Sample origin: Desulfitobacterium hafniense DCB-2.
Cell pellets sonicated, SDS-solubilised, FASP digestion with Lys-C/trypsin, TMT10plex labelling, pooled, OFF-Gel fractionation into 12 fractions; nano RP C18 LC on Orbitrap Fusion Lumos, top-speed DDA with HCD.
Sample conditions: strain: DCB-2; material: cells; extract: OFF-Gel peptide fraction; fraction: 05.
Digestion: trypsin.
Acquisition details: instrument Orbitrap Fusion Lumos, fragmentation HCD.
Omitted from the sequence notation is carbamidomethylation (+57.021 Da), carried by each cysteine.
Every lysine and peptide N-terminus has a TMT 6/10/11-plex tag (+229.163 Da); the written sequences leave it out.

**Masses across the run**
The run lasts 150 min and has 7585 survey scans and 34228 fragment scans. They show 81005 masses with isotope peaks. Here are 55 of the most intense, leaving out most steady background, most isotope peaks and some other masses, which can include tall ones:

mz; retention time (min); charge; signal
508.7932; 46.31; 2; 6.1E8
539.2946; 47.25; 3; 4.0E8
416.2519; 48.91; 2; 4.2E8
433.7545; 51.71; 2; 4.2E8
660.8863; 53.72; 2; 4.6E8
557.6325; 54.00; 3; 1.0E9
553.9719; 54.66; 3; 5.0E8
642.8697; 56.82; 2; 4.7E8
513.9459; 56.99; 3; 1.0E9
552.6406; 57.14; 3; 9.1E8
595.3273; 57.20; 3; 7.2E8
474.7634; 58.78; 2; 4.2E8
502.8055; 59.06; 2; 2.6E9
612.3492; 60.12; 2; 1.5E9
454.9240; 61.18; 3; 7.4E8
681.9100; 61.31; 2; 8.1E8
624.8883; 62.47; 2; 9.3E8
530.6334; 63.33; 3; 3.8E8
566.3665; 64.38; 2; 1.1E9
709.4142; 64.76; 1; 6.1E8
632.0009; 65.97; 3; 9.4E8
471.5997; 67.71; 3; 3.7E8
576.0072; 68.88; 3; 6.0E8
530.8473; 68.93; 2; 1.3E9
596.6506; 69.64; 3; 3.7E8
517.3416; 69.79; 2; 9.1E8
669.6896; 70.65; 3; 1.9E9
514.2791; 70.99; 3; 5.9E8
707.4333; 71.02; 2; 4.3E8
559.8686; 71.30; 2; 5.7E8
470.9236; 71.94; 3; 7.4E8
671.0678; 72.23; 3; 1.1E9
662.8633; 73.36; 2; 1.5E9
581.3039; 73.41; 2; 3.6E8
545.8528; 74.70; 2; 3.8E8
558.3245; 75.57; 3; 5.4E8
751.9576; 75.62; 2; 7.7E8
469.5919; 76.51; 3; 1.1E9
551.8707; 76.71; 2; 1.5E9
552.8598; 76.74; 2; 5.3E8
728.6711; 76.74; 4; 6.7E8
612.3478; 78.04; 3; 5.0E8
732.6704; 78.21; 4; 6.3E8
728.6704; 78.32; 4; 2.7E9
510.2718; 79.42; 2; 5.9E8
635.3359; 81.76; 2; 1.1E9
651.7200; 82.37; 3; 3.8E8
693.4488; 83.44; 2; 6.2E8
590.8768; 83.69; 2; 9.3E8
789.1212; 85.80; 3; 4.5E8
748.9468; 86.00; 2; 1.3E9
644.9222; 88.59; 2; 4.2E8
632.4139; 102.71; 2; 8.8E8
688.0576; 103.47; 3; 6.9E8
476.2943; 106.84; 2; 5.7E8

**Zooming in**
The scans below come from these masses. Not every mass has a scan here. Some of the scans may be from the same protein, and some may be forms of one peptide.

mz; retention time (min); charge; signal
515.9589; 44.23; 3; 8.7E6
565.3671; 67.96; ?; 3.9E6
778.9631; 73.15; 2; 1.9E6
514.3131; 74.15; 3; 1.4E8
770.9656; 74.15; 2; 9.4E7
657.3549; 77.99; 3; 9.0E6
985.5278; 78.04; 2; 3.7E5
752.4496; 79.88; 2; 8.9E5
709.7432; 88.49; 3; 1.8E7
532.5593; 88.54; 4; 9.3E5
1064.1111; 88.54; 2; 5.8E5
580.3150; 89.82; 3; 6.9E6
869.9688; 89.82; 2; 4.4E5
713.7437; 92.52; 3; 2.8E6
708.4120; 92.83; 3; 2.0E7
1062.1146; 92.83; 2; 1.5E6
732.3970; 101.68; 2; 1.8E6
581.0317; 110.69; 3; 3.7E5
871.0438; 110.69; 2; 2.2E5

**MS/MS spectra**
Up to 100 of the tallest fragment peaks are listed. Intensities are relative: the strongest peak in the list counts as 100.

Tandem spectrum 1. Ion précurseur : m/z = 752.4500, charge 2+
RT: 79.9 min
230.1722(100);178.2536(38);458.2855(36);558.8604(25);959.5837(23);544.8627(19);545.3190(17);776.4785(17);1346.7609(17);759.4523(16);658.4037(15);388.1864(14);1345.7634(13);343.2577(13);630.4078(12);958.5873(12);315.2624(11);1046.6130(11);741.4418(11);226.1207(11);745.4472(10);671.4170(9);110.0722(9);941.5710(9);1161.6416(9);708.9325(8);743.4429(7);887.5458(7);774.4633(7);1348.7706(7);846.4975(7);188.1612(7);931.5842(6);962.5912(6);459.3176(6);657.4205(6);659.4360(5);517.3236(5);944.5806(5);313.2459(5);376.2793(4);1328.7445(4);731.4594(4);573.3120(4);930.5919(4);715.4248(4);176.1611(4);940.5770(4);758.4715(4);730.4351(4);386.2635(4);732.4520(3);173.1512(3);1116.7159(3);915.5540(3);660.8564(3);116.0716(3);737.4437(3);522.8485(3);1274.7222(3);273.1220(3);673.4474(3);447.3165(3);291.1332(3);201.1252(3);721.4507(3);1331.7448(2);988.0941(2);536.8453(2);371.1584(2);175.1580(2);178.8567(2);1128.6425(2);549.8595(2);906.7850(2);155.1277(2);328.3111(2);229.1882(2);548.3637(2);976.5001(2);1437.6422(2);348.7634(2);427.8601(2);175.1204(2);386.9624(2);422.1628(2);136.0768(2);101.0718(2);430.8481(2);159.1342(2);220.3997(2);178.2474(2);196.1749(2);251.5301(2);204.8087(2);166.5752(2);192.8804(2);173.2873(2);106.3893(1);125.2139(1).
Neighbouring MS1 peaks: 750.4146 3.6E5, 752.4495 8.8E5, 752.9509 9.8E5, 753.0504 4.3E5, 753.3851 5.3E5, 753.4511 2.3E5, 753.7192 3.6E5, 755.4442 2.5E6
Suggested sequence: LDSLTKPQGS, probability 0.99
From: Nicotinate-nucleotide--dimethylbenzimidazole phosphoribosyltransferase (cobT, B8G2F3)
Annotation: immonium Q (101.0718); cleaved tag (230.1722); y3-H2O (273.1220); y3 (291.1332); a1 (315.2624); b1 (343.2577); y4-NH3 (371.1584); y4 (388.1864); b2 (458.2855); a3 (517.3236); b3 (545.3190); b6-H2O 2+ (549.8595); b6 2+ (558.8604); a4 (630.4078); b4 (658.4037); int. SLTK (659.4360); b8 2+ (671.4170); a5 (731.4594); b5-H2O (741.4418); precursor-H2O 2+ (743.4429); y5 (745.4472); b5 (759.4523); y6 (846.4975); y7-H2O (941.5710); y7 (959.5837); y8 (1046.6130); b6 (1116.7159); y9 (1161.6416)

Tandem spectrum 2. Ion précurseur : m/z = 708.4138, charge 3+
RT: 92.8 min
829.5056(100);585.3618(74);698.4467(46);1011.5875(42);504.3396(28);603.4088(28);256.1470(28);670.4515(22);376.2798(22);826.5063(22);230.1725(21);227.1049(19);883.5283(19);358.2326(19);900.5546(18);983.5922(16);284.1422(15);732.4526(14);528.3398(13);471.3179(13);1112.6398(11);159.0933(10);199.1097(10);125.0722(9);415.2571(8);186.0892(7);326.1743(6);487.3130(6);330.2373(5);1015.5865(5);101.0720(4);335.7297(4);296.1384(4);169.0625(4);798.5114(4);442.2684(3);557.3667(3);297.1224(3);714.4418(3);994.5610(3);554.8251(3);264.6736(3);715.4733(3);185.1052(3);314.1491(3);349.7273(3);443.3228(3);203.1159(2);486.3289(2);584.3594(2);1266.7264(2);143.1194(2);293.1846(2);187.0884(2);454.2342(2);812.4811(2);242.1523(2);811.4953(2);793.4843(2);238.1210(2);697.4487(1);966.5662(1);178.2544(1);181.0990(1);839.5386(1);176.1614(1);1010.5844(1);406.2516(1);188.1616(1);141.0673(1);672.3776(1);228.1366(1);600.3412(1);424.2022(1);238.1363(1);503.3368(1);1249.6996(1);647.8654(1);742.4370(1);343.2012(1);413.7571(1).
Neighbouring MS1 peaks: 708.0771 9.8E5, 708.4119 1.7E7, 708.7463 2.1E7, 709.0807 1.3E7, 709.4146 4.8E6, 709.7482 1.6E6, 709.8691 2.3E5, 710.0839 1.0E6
Suggested sequence: QLGGIQGQPWPEVQK, probability 0.99
From: Nicotinate-nucleotide--dimethylbenzimidazole phosphoribosyltransferase (cobT, B8G2F3)
Annotation: immonium Q (101.0720); immonium W (159.0933); int. QG (186.0892); int. PE-CO (199.1097); int. PE (227.1049); int. VQ (228.1366); cleaved tag (230.1725); int. IQ (242.1523); int. PW-CO (256.1470); int. PW (284.1422); int. QGQ (314.1491); int. PEV (326.1743); a1 (330.2373); b1 (358.2326); y1 (376.2798); y5-H2O 2+ (406.2516); y5 2+ (415.2571); a2 (443.3228); int. PEVQ (454.2342); b2 (471.3179); y2-H2O (486.3289); y2-NH3 (487.3130); y2 (504.3396); b3 (528.3398); a4 (557.3667); b4 (585.3618); y3 (603.4088); a5 (670.4515); b5 (698.4467); y4-H2O (714.4418); y4 (732.4526); a6 (798.5114); y5-H2O (811.4953); y5-NH3 (812.4811); b6 (826.5063); y5 (829.5056); b7 (883.5283); a8 (983.5922); b8-NH3 (994.5610); b8 (1011.5875); y6 (1015.5865); y7 (1112.6398)

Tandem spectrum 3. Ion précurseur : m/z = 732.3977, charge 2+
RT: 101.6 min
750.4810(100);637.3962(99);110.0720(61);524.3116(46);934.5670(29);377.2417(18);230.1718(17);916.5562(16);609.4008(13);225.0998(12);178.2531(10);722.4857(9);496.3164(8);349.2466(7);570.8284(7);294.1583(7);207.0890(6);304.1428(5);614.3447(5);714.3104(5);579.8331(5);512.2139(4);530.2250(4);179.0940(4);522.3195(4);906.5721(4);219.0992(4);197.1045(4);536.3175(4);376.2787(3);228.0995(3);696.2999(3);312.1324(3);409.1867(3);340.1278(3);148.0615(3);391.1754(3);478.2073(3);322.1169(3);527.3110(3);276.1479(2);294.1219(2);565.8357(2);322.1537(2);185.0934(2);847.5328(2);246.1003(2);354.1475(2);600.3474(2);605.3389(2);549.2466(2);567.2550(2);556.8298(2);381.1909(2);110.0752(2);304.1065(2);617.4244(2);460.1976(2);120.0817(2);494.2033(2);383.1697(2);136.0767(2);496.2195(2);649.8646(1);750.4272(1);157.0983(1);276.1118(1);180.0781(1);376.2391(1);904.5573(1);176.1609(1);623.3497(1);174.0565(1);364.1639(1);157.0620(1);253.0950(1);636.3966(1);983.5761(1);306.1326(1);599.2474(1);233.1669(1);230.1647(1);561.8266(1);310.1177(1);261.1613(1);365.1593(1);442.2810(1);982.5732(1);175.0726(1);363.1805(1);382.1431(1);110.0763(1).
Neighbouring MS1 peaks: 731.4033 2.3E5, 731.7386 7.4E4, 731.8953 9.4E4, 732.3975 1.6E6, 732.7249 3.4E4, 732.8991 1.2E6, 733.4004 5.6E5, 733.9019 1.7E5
Suggested sequence: FFLIPSHSSAE, probability 0.99
From: Nicotinate-nucleotide--dimethylbenzimidazole phosphoribosyltransferase (cobT, B8G2F3)
Annotation: immonium H (110.0720); immonium F (120.0817); y1 (148.0615); int. SS-H2O (157.0620); int. PS-CO (157.0983); int. SS (175.0726); int. PS (185.0934); int. SH-CO (197.1045); int. SH-H2O (207.0890); y2 (219.0992); int. SH (225.0998); cleaved tag (230.1718); int. FL-CO (233.1669); int. FL (261.1613); int. SHS-H2O (294.1219); int. PSH-H2O (304.1428); y3 (306.1326); int. SHS (312.1324); int. PSH (322.1537); a1 (349.2466); b1 (377.2417); int. HSSA (383.1697); int. PSHS (409.1867); int. PSHSS (496.2195); a2 (496.3164); y5-H2O (512.2139); b2 (524.3116); b7-H2O 2+ (527.3110); y5 (530.2250); b7 2+ (536.3175); int. PSHSSA (567.2550); b8-H2O 2+ (570.8284); b8 2+ (579.8331); y6-H2O (599.2474); a3 (609.4008); b9-H2O 2+ (614.3447); b9 2+ (623.3497); b3 (637.3962); b10-H2O 2+ (649.8646); y7-H2O (696.2999); y7 (714.3104); a4 (722.4857); b4 (750.4810); b5 (847.5328); a6 (906.5721); b6-H2O (916.5562); b6 (934.5670)

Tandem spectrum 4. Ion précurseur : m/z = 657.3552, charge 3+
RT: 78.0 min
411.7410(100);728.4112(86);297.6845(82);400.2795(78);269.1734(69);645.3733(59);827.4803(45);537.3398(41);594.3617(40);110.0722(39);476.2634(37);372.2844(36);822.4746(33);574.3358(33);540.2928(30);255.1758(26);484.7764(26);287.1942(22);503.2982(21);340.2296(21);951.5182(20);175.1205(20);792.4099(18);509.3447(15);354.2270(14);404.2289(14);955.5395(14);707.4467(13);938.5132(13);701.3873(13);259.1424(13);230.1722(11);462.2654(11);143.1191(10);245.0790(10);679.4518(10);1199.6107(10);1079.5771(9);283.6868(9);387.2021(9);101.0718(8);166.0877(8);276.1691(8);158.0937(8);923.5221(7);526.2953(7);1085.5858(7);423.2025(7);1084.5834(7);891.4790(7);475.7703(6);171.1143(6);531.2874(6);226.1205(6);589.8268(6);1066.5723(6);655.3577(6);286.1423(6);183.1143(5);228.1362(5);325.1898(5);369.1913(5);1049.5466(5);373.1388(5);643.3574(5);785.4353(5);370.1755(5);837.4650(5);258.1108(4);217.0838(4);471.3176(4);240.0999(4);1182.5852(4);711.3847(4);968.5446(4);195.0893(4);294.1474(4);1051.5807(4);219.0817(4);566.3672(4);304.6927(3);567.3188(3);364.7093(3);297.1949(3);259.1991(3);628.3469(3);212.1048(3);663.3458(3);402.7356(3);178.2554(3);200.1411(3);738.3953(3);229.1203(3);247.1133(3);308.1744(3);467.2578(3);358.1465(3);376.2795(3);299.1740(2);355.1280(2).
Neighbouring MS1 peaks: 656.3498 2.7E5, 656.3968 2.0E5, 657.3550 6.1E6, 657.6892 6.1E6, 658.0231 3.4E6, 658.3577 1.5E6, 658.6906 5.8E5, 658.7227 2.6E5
Suggested sequence: GIHGLDEQVM[+15.9949]AAVQTR, probability 0.99
From: Nicotinate-nucleotide--dimethylbenzimidazole phosphoribosyltransferase (cobT, B8G2F3)
Annotation: immonium Q (101.0718); immonium H (110.0722); int. GL-CO (143.1191); y1-NH3 (158.0937); int. GL (171.1143); y1 (175.1205); int. HG (195.0893); int. QV-CO (200.1411); int. DE-CO (217.0838); int. M[+15.9949]A (219.0817); int. QV (228.1362); int. LD (229.1203); cleaved tag (230.1722); int. EQ-H2O (240.0999); int. DE (245.0790); int. VM[+15.9949] (247.1133); int. EQ (258.1108); y2-NH3 (259.1424); a1 (259.1991); b3 2+ (269.1734); y2 (276.1691); int. GLD (286.1423); b1 (287.1942); b4 2+ (297.6845); int. AVQ (299.1740); int. IHG (308.1744); b5 2+ (354.2270); int. DEQ-H2O (355.1280); a2 (372.2844); int. DEQ (373.1388); y3-NH3 (387.2021); b2 (400.2795); b6-H2O 2+ (402.7356); y3 (404.2289); b6 2+ (411.7410); int. HGLD (423.2025); b7-H2O 2+ (467.2578); b7 2+ (476.2634); y4 (503.2982); a3 (509.3447); b8-H2O 2+ (531.2874); b3 (537.3398); b8 2+ (540.2928); a4 (566.3672); y5 (574.3358); b9 2+ (589.8268); b4 (594.3617); y6-NH3 (628.3469); y6 (645.3733); b10 2+ (663.3458); a5 (679.4518); b5 (707.4467); y7-CH4SO (728.4112); y7 (792.4099); b6 (822.4746); y8-CH4SO (827.4803); y8 (891.4790); a7 (923.5221); b7 (951.5182); y9-CH4SO (955.5395); a8 (1051.5807); b8 (1079.5771); y10-CH4SO (1084.5834); y10-CH4SO 13C (1085.5858); y11-CH4SO (1199.6107)

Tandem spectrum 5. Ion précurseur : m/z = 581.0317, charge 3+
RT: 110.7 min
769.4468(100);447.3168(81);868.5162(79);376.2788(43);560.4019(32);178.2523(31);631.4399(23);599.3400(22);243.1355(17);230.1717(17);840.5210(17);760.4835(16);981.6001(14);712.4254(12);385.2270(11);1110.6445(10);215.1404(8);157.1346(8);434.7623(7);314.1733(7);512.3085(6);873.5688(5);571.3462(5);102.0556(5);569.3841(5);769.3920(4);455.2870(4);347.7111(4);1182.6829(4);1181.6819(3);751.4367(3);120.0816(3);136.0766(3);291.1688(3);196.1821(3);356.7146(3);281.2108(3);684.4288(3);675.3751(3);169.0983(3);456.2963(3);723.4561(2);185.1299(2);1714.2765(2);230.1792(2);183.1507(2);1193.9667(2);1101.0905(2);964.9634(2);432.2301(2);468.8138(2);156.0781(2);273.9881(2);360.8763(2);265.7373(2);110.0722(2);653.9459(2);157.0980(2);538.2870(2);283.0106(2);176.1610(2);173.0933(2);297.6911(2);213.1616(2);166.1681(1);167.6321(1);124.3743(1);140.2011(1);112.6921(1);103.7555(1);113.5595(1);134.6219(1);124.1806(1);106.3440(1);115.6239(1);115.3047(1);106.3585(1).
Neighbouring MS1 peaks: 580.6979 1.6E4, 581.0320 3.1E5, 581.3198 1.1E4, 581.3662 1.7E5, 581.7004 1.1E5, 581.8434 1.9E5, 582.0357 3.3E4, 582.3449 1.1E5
Suggested sequence: PQGSLGVLEALAK, probability 0.99
From: Nicotinate-nucleotide--dimethylbenzimidazole phosphoribosyltransferase (cobT, B8G2F3)
Annotation: immonium E (102.0556); int. GV (157.0980); int. AL-CO (157.1346); int. AL (185.1299); int. VL (213.1616); int. LE-CO (215.1404); cleaved tag (230.1717); int. LE (243.1355); int. LEA (314.1733); y1 (376.2788); y2 (447.3168); b2 (455.2870); b3 (512.3085); y3 (560.4019); a4 (571.3462); b4 (599.3400); y4 (631.4399); a5 (684.4288); b5 (712.4254); b6-H2O (751.4367); y5 (760.4835); b6 (769.4468); a7 (840.5210); b7 (868.5162); y6 (873.5688); b8 (981.6001); b9 (1110.6445); b10 (1181.6819); b10 13C (1182.6829)

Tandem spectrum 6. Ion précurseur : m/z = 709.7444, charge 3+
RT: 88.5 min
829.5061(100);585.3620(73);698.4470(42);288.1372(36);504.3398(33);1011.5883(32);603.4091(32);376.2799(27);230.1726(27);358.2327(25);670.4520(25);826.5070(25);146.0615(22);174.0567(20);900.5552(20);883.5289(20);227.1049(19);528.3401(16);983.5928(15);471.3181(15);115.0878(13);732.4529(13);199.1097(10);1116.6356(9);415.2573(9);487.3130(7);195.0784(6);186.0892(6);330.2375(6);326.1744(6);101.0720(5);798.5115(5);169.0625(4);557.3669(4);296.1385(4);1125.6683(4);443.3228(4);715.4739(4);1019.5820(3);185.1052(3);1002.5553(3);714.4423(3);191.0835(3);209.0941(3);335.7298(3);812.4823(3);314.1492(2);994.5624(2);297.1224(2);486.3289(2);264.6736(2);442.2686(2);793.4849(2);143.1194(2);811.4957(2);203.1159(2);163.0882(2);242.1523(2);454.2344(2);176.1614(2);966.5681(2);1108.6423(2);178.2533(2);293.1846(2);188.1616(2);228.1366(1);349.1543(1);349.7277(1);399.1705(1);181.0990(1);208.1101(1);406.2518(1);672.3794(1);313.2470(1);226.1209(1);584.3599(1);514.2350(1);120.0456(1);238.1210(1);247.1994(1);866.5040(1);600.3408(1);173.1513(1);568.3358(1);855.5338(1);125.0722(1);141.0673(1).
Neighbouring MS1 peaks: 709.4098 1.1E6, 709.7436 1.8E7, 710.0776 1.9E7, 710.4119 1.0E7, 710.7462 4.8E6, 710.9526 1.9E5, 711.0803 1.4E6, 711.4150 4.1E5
Compared with scan 2, this peptide measures about 3.99 Da heavier. The peaks in common include that scan's b7, b8, y1, y2, y3, y4, y5 and y5 2+. Moved by the same mass: scan 2's y6 to 1019.5820, y7 to 1116.6356.
Suggested sequence: QLGGIQGQPW[+3.9949]PEVQK, probability 0.90
From: Nicotinate-nucleotide--dimethylbenzimidazole phosphoribosyltransferase (cobT, B8G2F3)
Annotation: immonium Q (101.0720); int. QG (186.0892); int. PE-CO (199.1097); int. PE-H2O (209.0941); int. QP (226.1209); int. PE (227.1049); int. VQ (228.1366); cleaved tag (230.1726); int. IQ (242.1523); int. PW[+3.9949] (288.1372); int. QGQ (314.1492); int. PEV (326.1744); a1 (330.2375); b1 (358.2327); y1 (376.2799); y5-H2O 2+ (406.2518); y5 2+ (415.2573); a2 (443.3228); int. PEVQ (454.2344); b2 (471.3181); y2-H2O (486.3289); y2-NH3 (487.3130); y2 (504.3398); int. PW[+3.9949]PE (514.2350); b3 (528.3401); a4 (557.3669); b4-NH3 (568.3358); b4 (585.3620); y3 (603.4091); a5 (670.4520); b5 (698.4470); y4-H2O (714.4423); y4 (732.4529); a6 (798.5115); y5-H2O (811.4957); y5-NH3 (812.4823); b6 (826.5070); y5 (829.5061); a7 (855.5338); b7-NH3 (866.5040); b7 (883.5289); a8 (983.5928); b8-NH3 (994.5624); y6-NH3 (1002.5553); b8 (1011.5883); y6 (1019.5820); b9 (1108.6423); y7 (1116.6356)

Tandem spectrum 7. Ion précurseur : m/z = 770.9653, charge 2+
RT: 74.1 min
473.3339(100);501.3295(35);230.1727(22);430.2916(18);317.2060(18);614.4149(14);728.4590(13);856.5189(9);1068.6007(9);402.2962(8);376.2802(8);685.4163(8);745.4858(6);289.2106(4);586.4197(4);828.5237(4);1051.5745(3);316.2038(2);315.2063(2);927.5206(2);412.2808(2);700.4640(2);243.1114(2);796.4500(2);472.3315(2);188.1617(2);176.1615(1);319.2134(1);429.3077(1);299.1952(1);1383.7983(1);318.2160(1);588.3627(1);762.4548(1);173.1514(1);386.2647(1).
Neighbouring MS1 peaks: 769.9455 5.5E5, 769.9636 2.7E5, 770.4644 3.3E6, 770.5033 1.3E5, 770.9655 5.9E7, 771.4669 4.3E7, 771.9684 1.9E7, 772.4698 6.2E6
Suggested sequence: SIAINQPDPK, probability 0.99
From: Nicotinate-nucleotide--dimethylbenzimidazole phosphoribosyltransferase (cobT, B8G2F3)
Annotation: cleaved tag (230.1727); int. NQ (243.1114); a1 (289.2106); b1 (317.2060); y1 (376.2802); a2 (402.2962); b2-H2O (412.2808); b2 (430.2916); y2 (473.3339); b3 (501.3295); a4 (586.4197); y3 (588.3627); b4 (614.4149); y4 (685.4163); a5 (700.4640); b5 (728.4590); precursor-NH3 2+ (762.4548); y5-NH3 (796.4500); a6 (828.5237); b6 (856.5189); y6 (927.5206); b8-NH3 (1051.5745); b8 (1068.6007)

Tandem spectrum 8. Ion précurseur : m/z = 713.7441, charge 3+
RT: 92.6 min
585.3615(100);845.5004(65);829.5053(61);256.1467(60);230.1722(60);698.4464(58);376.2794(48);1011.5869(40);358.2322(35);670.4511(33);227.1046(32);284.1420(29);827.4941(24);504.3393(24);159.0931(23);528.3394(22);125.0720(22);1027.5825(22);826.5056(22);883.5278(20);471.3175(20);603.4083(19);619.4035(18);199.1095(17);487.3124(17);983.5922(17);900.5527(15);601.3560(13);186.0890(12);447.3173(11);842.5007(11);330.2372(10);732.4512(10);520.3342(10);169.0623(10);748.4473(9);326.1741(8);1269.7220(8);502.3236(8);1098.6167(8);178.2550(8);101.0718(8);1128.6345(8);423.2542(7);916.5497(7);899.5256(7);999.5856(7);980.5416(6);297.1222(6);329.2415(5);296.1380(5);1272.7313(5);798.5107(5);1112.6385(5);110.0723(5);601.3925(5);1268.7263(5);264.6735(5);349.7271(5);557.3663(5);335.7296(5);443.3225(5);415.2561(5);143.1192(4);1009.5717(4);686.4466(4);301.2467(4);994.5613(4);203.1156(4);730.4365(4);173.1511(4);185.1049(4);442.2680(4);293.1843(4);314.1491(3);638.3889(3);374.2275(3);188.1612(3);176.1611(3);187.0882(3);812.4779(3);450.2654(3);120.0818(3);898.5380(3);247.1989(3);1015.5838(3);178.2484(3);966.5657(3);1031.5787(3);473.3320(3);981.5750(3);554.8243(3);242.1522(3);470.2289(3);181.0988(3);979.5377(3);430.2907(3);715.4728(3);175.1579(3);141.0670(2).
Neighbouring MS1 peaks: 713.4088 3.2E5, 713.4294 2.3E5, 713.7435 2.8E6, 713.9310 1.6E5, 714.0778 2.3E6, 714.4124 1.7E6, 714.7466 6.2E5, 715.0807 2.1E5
Suggested sequence: QLGGIQGQPW[+15.9949]PEVQK, probability 0.40; alternatively QLGGIQGQPWP[+15.9949]EVQK, probability 0.10
Positional isomers that this scan does not fully resolve.
From: Nicotinate-nucleotide--dimethylbenzimidazole phosphoribosyltransferase (cobT, B8G2F3), if the peptide is right
Annotation (first sequence): immonium Q (101.0718); immonium W (159.0931); int. QG (186.0890); int. PE-CO (199.1095); int. PE (227.1046); cleaved tag (230.1722); int. IQ (242.1522); int. QGQ (314.1491); int. PEV (326.1741); a1 (330.2372); b1 (358.2322); y1 (376.2794); y5 2+ (415.2561); a2 (443.3225); b2 (471.3175); y2-NH3 (487.3124); y2 (504.3393); b3 (528.3394); a4 (557.3663); b4 (585.3615); y3 (603.4083); a5 (670.4511); b5 (698.4464); y4 (732.4512); a6 (798.5107); y5-NH3 (812.4779); b6 (826.5056); y5 (829.5053); b7 (883.5278); a8 (983.5922); b8-NH3 (994.5613); b8 (1011.5869); y6 (1031.5787); y7 (1128.6345)

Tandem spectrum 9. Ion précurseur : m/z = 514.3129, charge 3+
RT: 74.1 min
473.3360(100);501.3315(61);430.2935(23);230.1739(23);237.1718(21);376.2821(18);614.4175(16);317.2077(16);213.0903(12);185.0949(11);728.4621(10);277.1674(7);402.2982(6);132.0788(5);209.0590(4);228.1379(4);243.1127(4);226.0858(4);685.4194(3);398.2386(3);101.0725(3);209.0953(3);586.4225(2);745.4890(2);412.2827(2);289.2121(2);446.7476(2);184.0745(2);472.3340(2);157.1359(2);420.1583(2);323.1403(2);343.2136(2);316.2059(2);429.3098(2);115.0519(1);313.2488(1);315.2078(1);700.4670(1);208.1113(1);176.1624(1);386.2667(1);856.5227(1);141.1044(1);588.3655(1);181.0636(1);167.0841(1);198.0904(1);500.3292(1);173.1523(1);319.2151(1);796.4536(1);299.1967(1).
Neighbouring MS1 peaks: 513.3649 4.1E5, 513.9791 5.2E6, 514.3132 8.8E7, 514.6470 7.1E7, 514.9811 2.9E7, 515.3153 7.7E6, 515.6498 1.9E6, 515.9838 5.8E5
The same neutral mass as scan 7, at another charge and at about the same time. Shared peaks include that scan's b3, b4, b5, b6, y1, y2, y3 and y4.
Suggested sequence: SIAINQPDPK, probability 0.99
From: Nicotinate-nucleotide--dimethylbenzimidazole phosphoribosyltransferase (cobT, B8G2F3)
Annotation: immonium Q (101.0725); int. PD-CO (185.0949); int. PD (213.0903); int. IN (228.1379); cleaved tag (230.1739); y2 2+ (237.1718); int. NQ (243.1127); a1 (289.2121); b1 (317.2077); y4 2+ (343.2136); y1 (376.2821); y5-H2O 2+ (398.2386); a2 (402.2982); b2-H2O (412.2827); b2 (430.2935); y2 (473.3360); b3 (501.3315); a4 (586.4225); y3 (588.3655); b4 (614.4175); y4 (685.4194); a5 (700.4670); b5 (728.4621); y5-NH3 (796.4536); b6 (856.5227)

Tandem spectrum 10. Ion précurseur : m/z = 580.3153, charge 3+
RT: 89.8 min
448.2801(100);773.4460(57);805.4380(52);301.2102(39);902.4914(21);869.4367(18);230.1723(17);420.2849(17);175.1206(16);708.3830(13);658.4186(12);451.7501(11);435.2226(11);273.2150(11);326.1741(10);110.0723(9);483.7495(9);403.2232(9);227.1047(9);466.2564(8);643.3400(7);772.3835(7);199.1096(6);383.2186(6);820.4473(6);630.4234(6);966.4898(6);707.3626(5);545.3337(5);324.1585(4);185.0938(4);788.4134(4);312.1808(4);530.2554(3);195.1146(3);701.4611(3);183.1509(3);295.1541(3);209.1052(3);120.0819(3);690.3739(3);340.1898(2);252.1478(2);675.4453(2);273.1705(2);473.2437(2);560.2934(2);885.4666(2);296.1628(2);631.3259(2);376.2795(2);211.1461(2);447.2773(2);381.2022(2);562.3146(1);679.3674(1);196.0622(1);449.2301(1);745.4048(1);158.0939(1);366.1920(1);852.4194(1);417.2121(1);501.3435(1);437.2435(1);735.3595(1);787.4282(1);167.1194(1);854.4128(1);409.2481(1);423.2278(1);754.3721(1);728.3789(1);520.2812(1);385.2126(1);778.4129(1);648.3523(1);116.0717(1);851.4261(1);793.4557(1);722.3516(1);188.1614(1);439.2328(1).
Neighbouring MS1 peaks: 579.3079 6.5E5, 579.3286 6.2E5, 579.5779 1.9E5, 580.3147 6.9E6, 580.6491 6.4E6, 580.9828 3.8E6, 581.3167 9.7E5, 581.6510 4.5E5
Suggested sequence: AFPLDPPELM[+15.9949]AHR, probability 0.99
From: Nicotinate-nucleotide--dimethylbenzimidazole phosphoribosyltransferase (cobT, B8G2F3)
Annotation: immonium H (110.0723); immonium F (120.0819); y1-NH3 (158.0939); int. PP-CO (167.1194); y1 (175.1206); int. PL-CO (183.1509); int. PP (195.1146); int. PE-CO (199.1096); int. AH (209.1052); int. PL (211.1461); int. PE (227.1047); cleaved tag (230.1723); a1 (273.2150); y2-NH3 (295.1541); b1 (301.2102); y2 (312.1808); int. PPE (324.1585); int. PLD (326.1741); int. PEL (340.1898); y3-NH3 (366.1920); y3 (383.2186); y7-CH4SO 2+ (403.2232); a2 (420.2849); int. PLDP (423.2278); y7 2+ (435.2226); int. PPEL (437.2435); b2 (448.2801); y8-CH4SO 2+ (451.7501); y4-CH4SO (466.2564); int. FPLD (473.2437); y8 2+ (483.7495); int. PLDPP (520.2812); y4 (530.2554); b3 (545.3337); a4 (630.4234); y5 (643.3400); b4 (658.4186); y6-CH4SO (708.3830); y6-H2O (754.3721); y6 (772.3835); b5 (773.4460); y7-CH4SO (805.4380); y7-H2O (851.4261); y7-NH3 (852.4194); y7 (869.4367); y8-CH4SO (902.4914); y8 (966.4898)

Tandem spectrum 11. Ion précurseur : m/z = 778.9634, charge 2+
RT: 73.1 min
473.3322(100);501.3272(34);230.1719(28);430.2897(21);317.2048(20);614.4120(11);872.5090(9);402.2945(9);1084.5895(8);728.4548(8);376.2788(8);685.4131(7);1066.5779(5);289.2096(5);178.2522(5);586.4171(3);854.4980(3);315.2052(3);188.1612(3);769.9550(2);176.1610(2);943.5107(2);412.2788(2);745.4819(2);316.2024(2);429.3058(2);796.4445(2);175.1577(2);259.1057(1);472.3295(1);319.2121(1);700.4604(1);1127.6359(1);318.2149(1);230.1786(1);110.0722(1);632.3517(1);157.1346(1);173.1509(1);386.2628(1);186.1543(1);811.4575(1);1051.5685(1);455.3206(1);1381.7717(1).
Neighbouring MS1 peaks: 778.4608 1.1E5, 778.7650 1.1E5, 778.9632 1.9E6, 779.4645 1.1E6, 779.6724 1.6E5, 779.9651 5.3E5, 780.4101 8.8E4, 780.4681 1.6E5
Suggested sequence: unassigned

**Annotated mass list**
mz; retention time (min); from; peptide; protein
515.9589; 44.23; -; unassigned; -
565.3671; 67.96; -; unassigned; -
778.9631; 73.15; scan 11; unassigned; -
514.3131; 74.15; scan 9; SIAINQPDPK; cobT
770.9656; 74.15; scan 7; SIAINQPDPK; cobT
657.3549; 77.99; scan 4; GIHGLDEQVM[+15.9949]AAVQTR; cobT
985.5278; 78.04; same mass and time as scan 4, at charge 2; GIHGLDEQVM[+15.9949]AAVQTR; cobT
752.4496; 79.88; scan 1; LDSLTKPQGS; cobT
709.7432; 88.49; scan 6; QLGGIQGQPW[+3.9949]PEVQK; cobT
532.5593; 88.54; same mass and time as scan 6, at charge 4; QLGGIQGQPW[+3.9949]PEVQK; cobT
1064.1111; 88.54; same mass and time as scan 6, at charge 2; QLGGIQGQPW[+3.9949]PEVQK; cobT
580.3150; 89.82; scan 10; AFPLDPPELM[+15.9949]AHR; cobT
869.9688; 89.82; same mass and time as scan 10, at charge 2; AFPLDPPELM[+15.9949]AHR; cobT
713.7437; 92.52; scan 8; QLGGIQGQPW[+15.9949]PEVQK (only a guess); cobT, if the peptide is right
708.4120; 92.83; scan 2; QLGGIQGQPWPEVQK; cobT
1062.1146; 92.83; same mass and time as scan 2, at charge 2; QLGGIQGQPWPEVQK; cobT
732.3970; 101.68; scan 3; FFLIPSHSSAE; cobT
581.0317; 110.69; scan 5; PQGSLGVLEALAK; cobT
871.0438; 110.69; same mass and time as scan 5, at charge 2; PQGSLGVLEALAK; cobT

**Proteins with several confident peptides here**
- Scans 1, 2, 3, 4, 5, 6, 7, 9 and 10: 7 peptides of Nicotinate-nucleotide--dimethylbenzimidazole phosphoribosyltransferase (cobT, B8G2F3). These scans cover residues 28-77, 135-147, 238-247 and 301-311 of its 368 residues. Scan 8 may belong here too.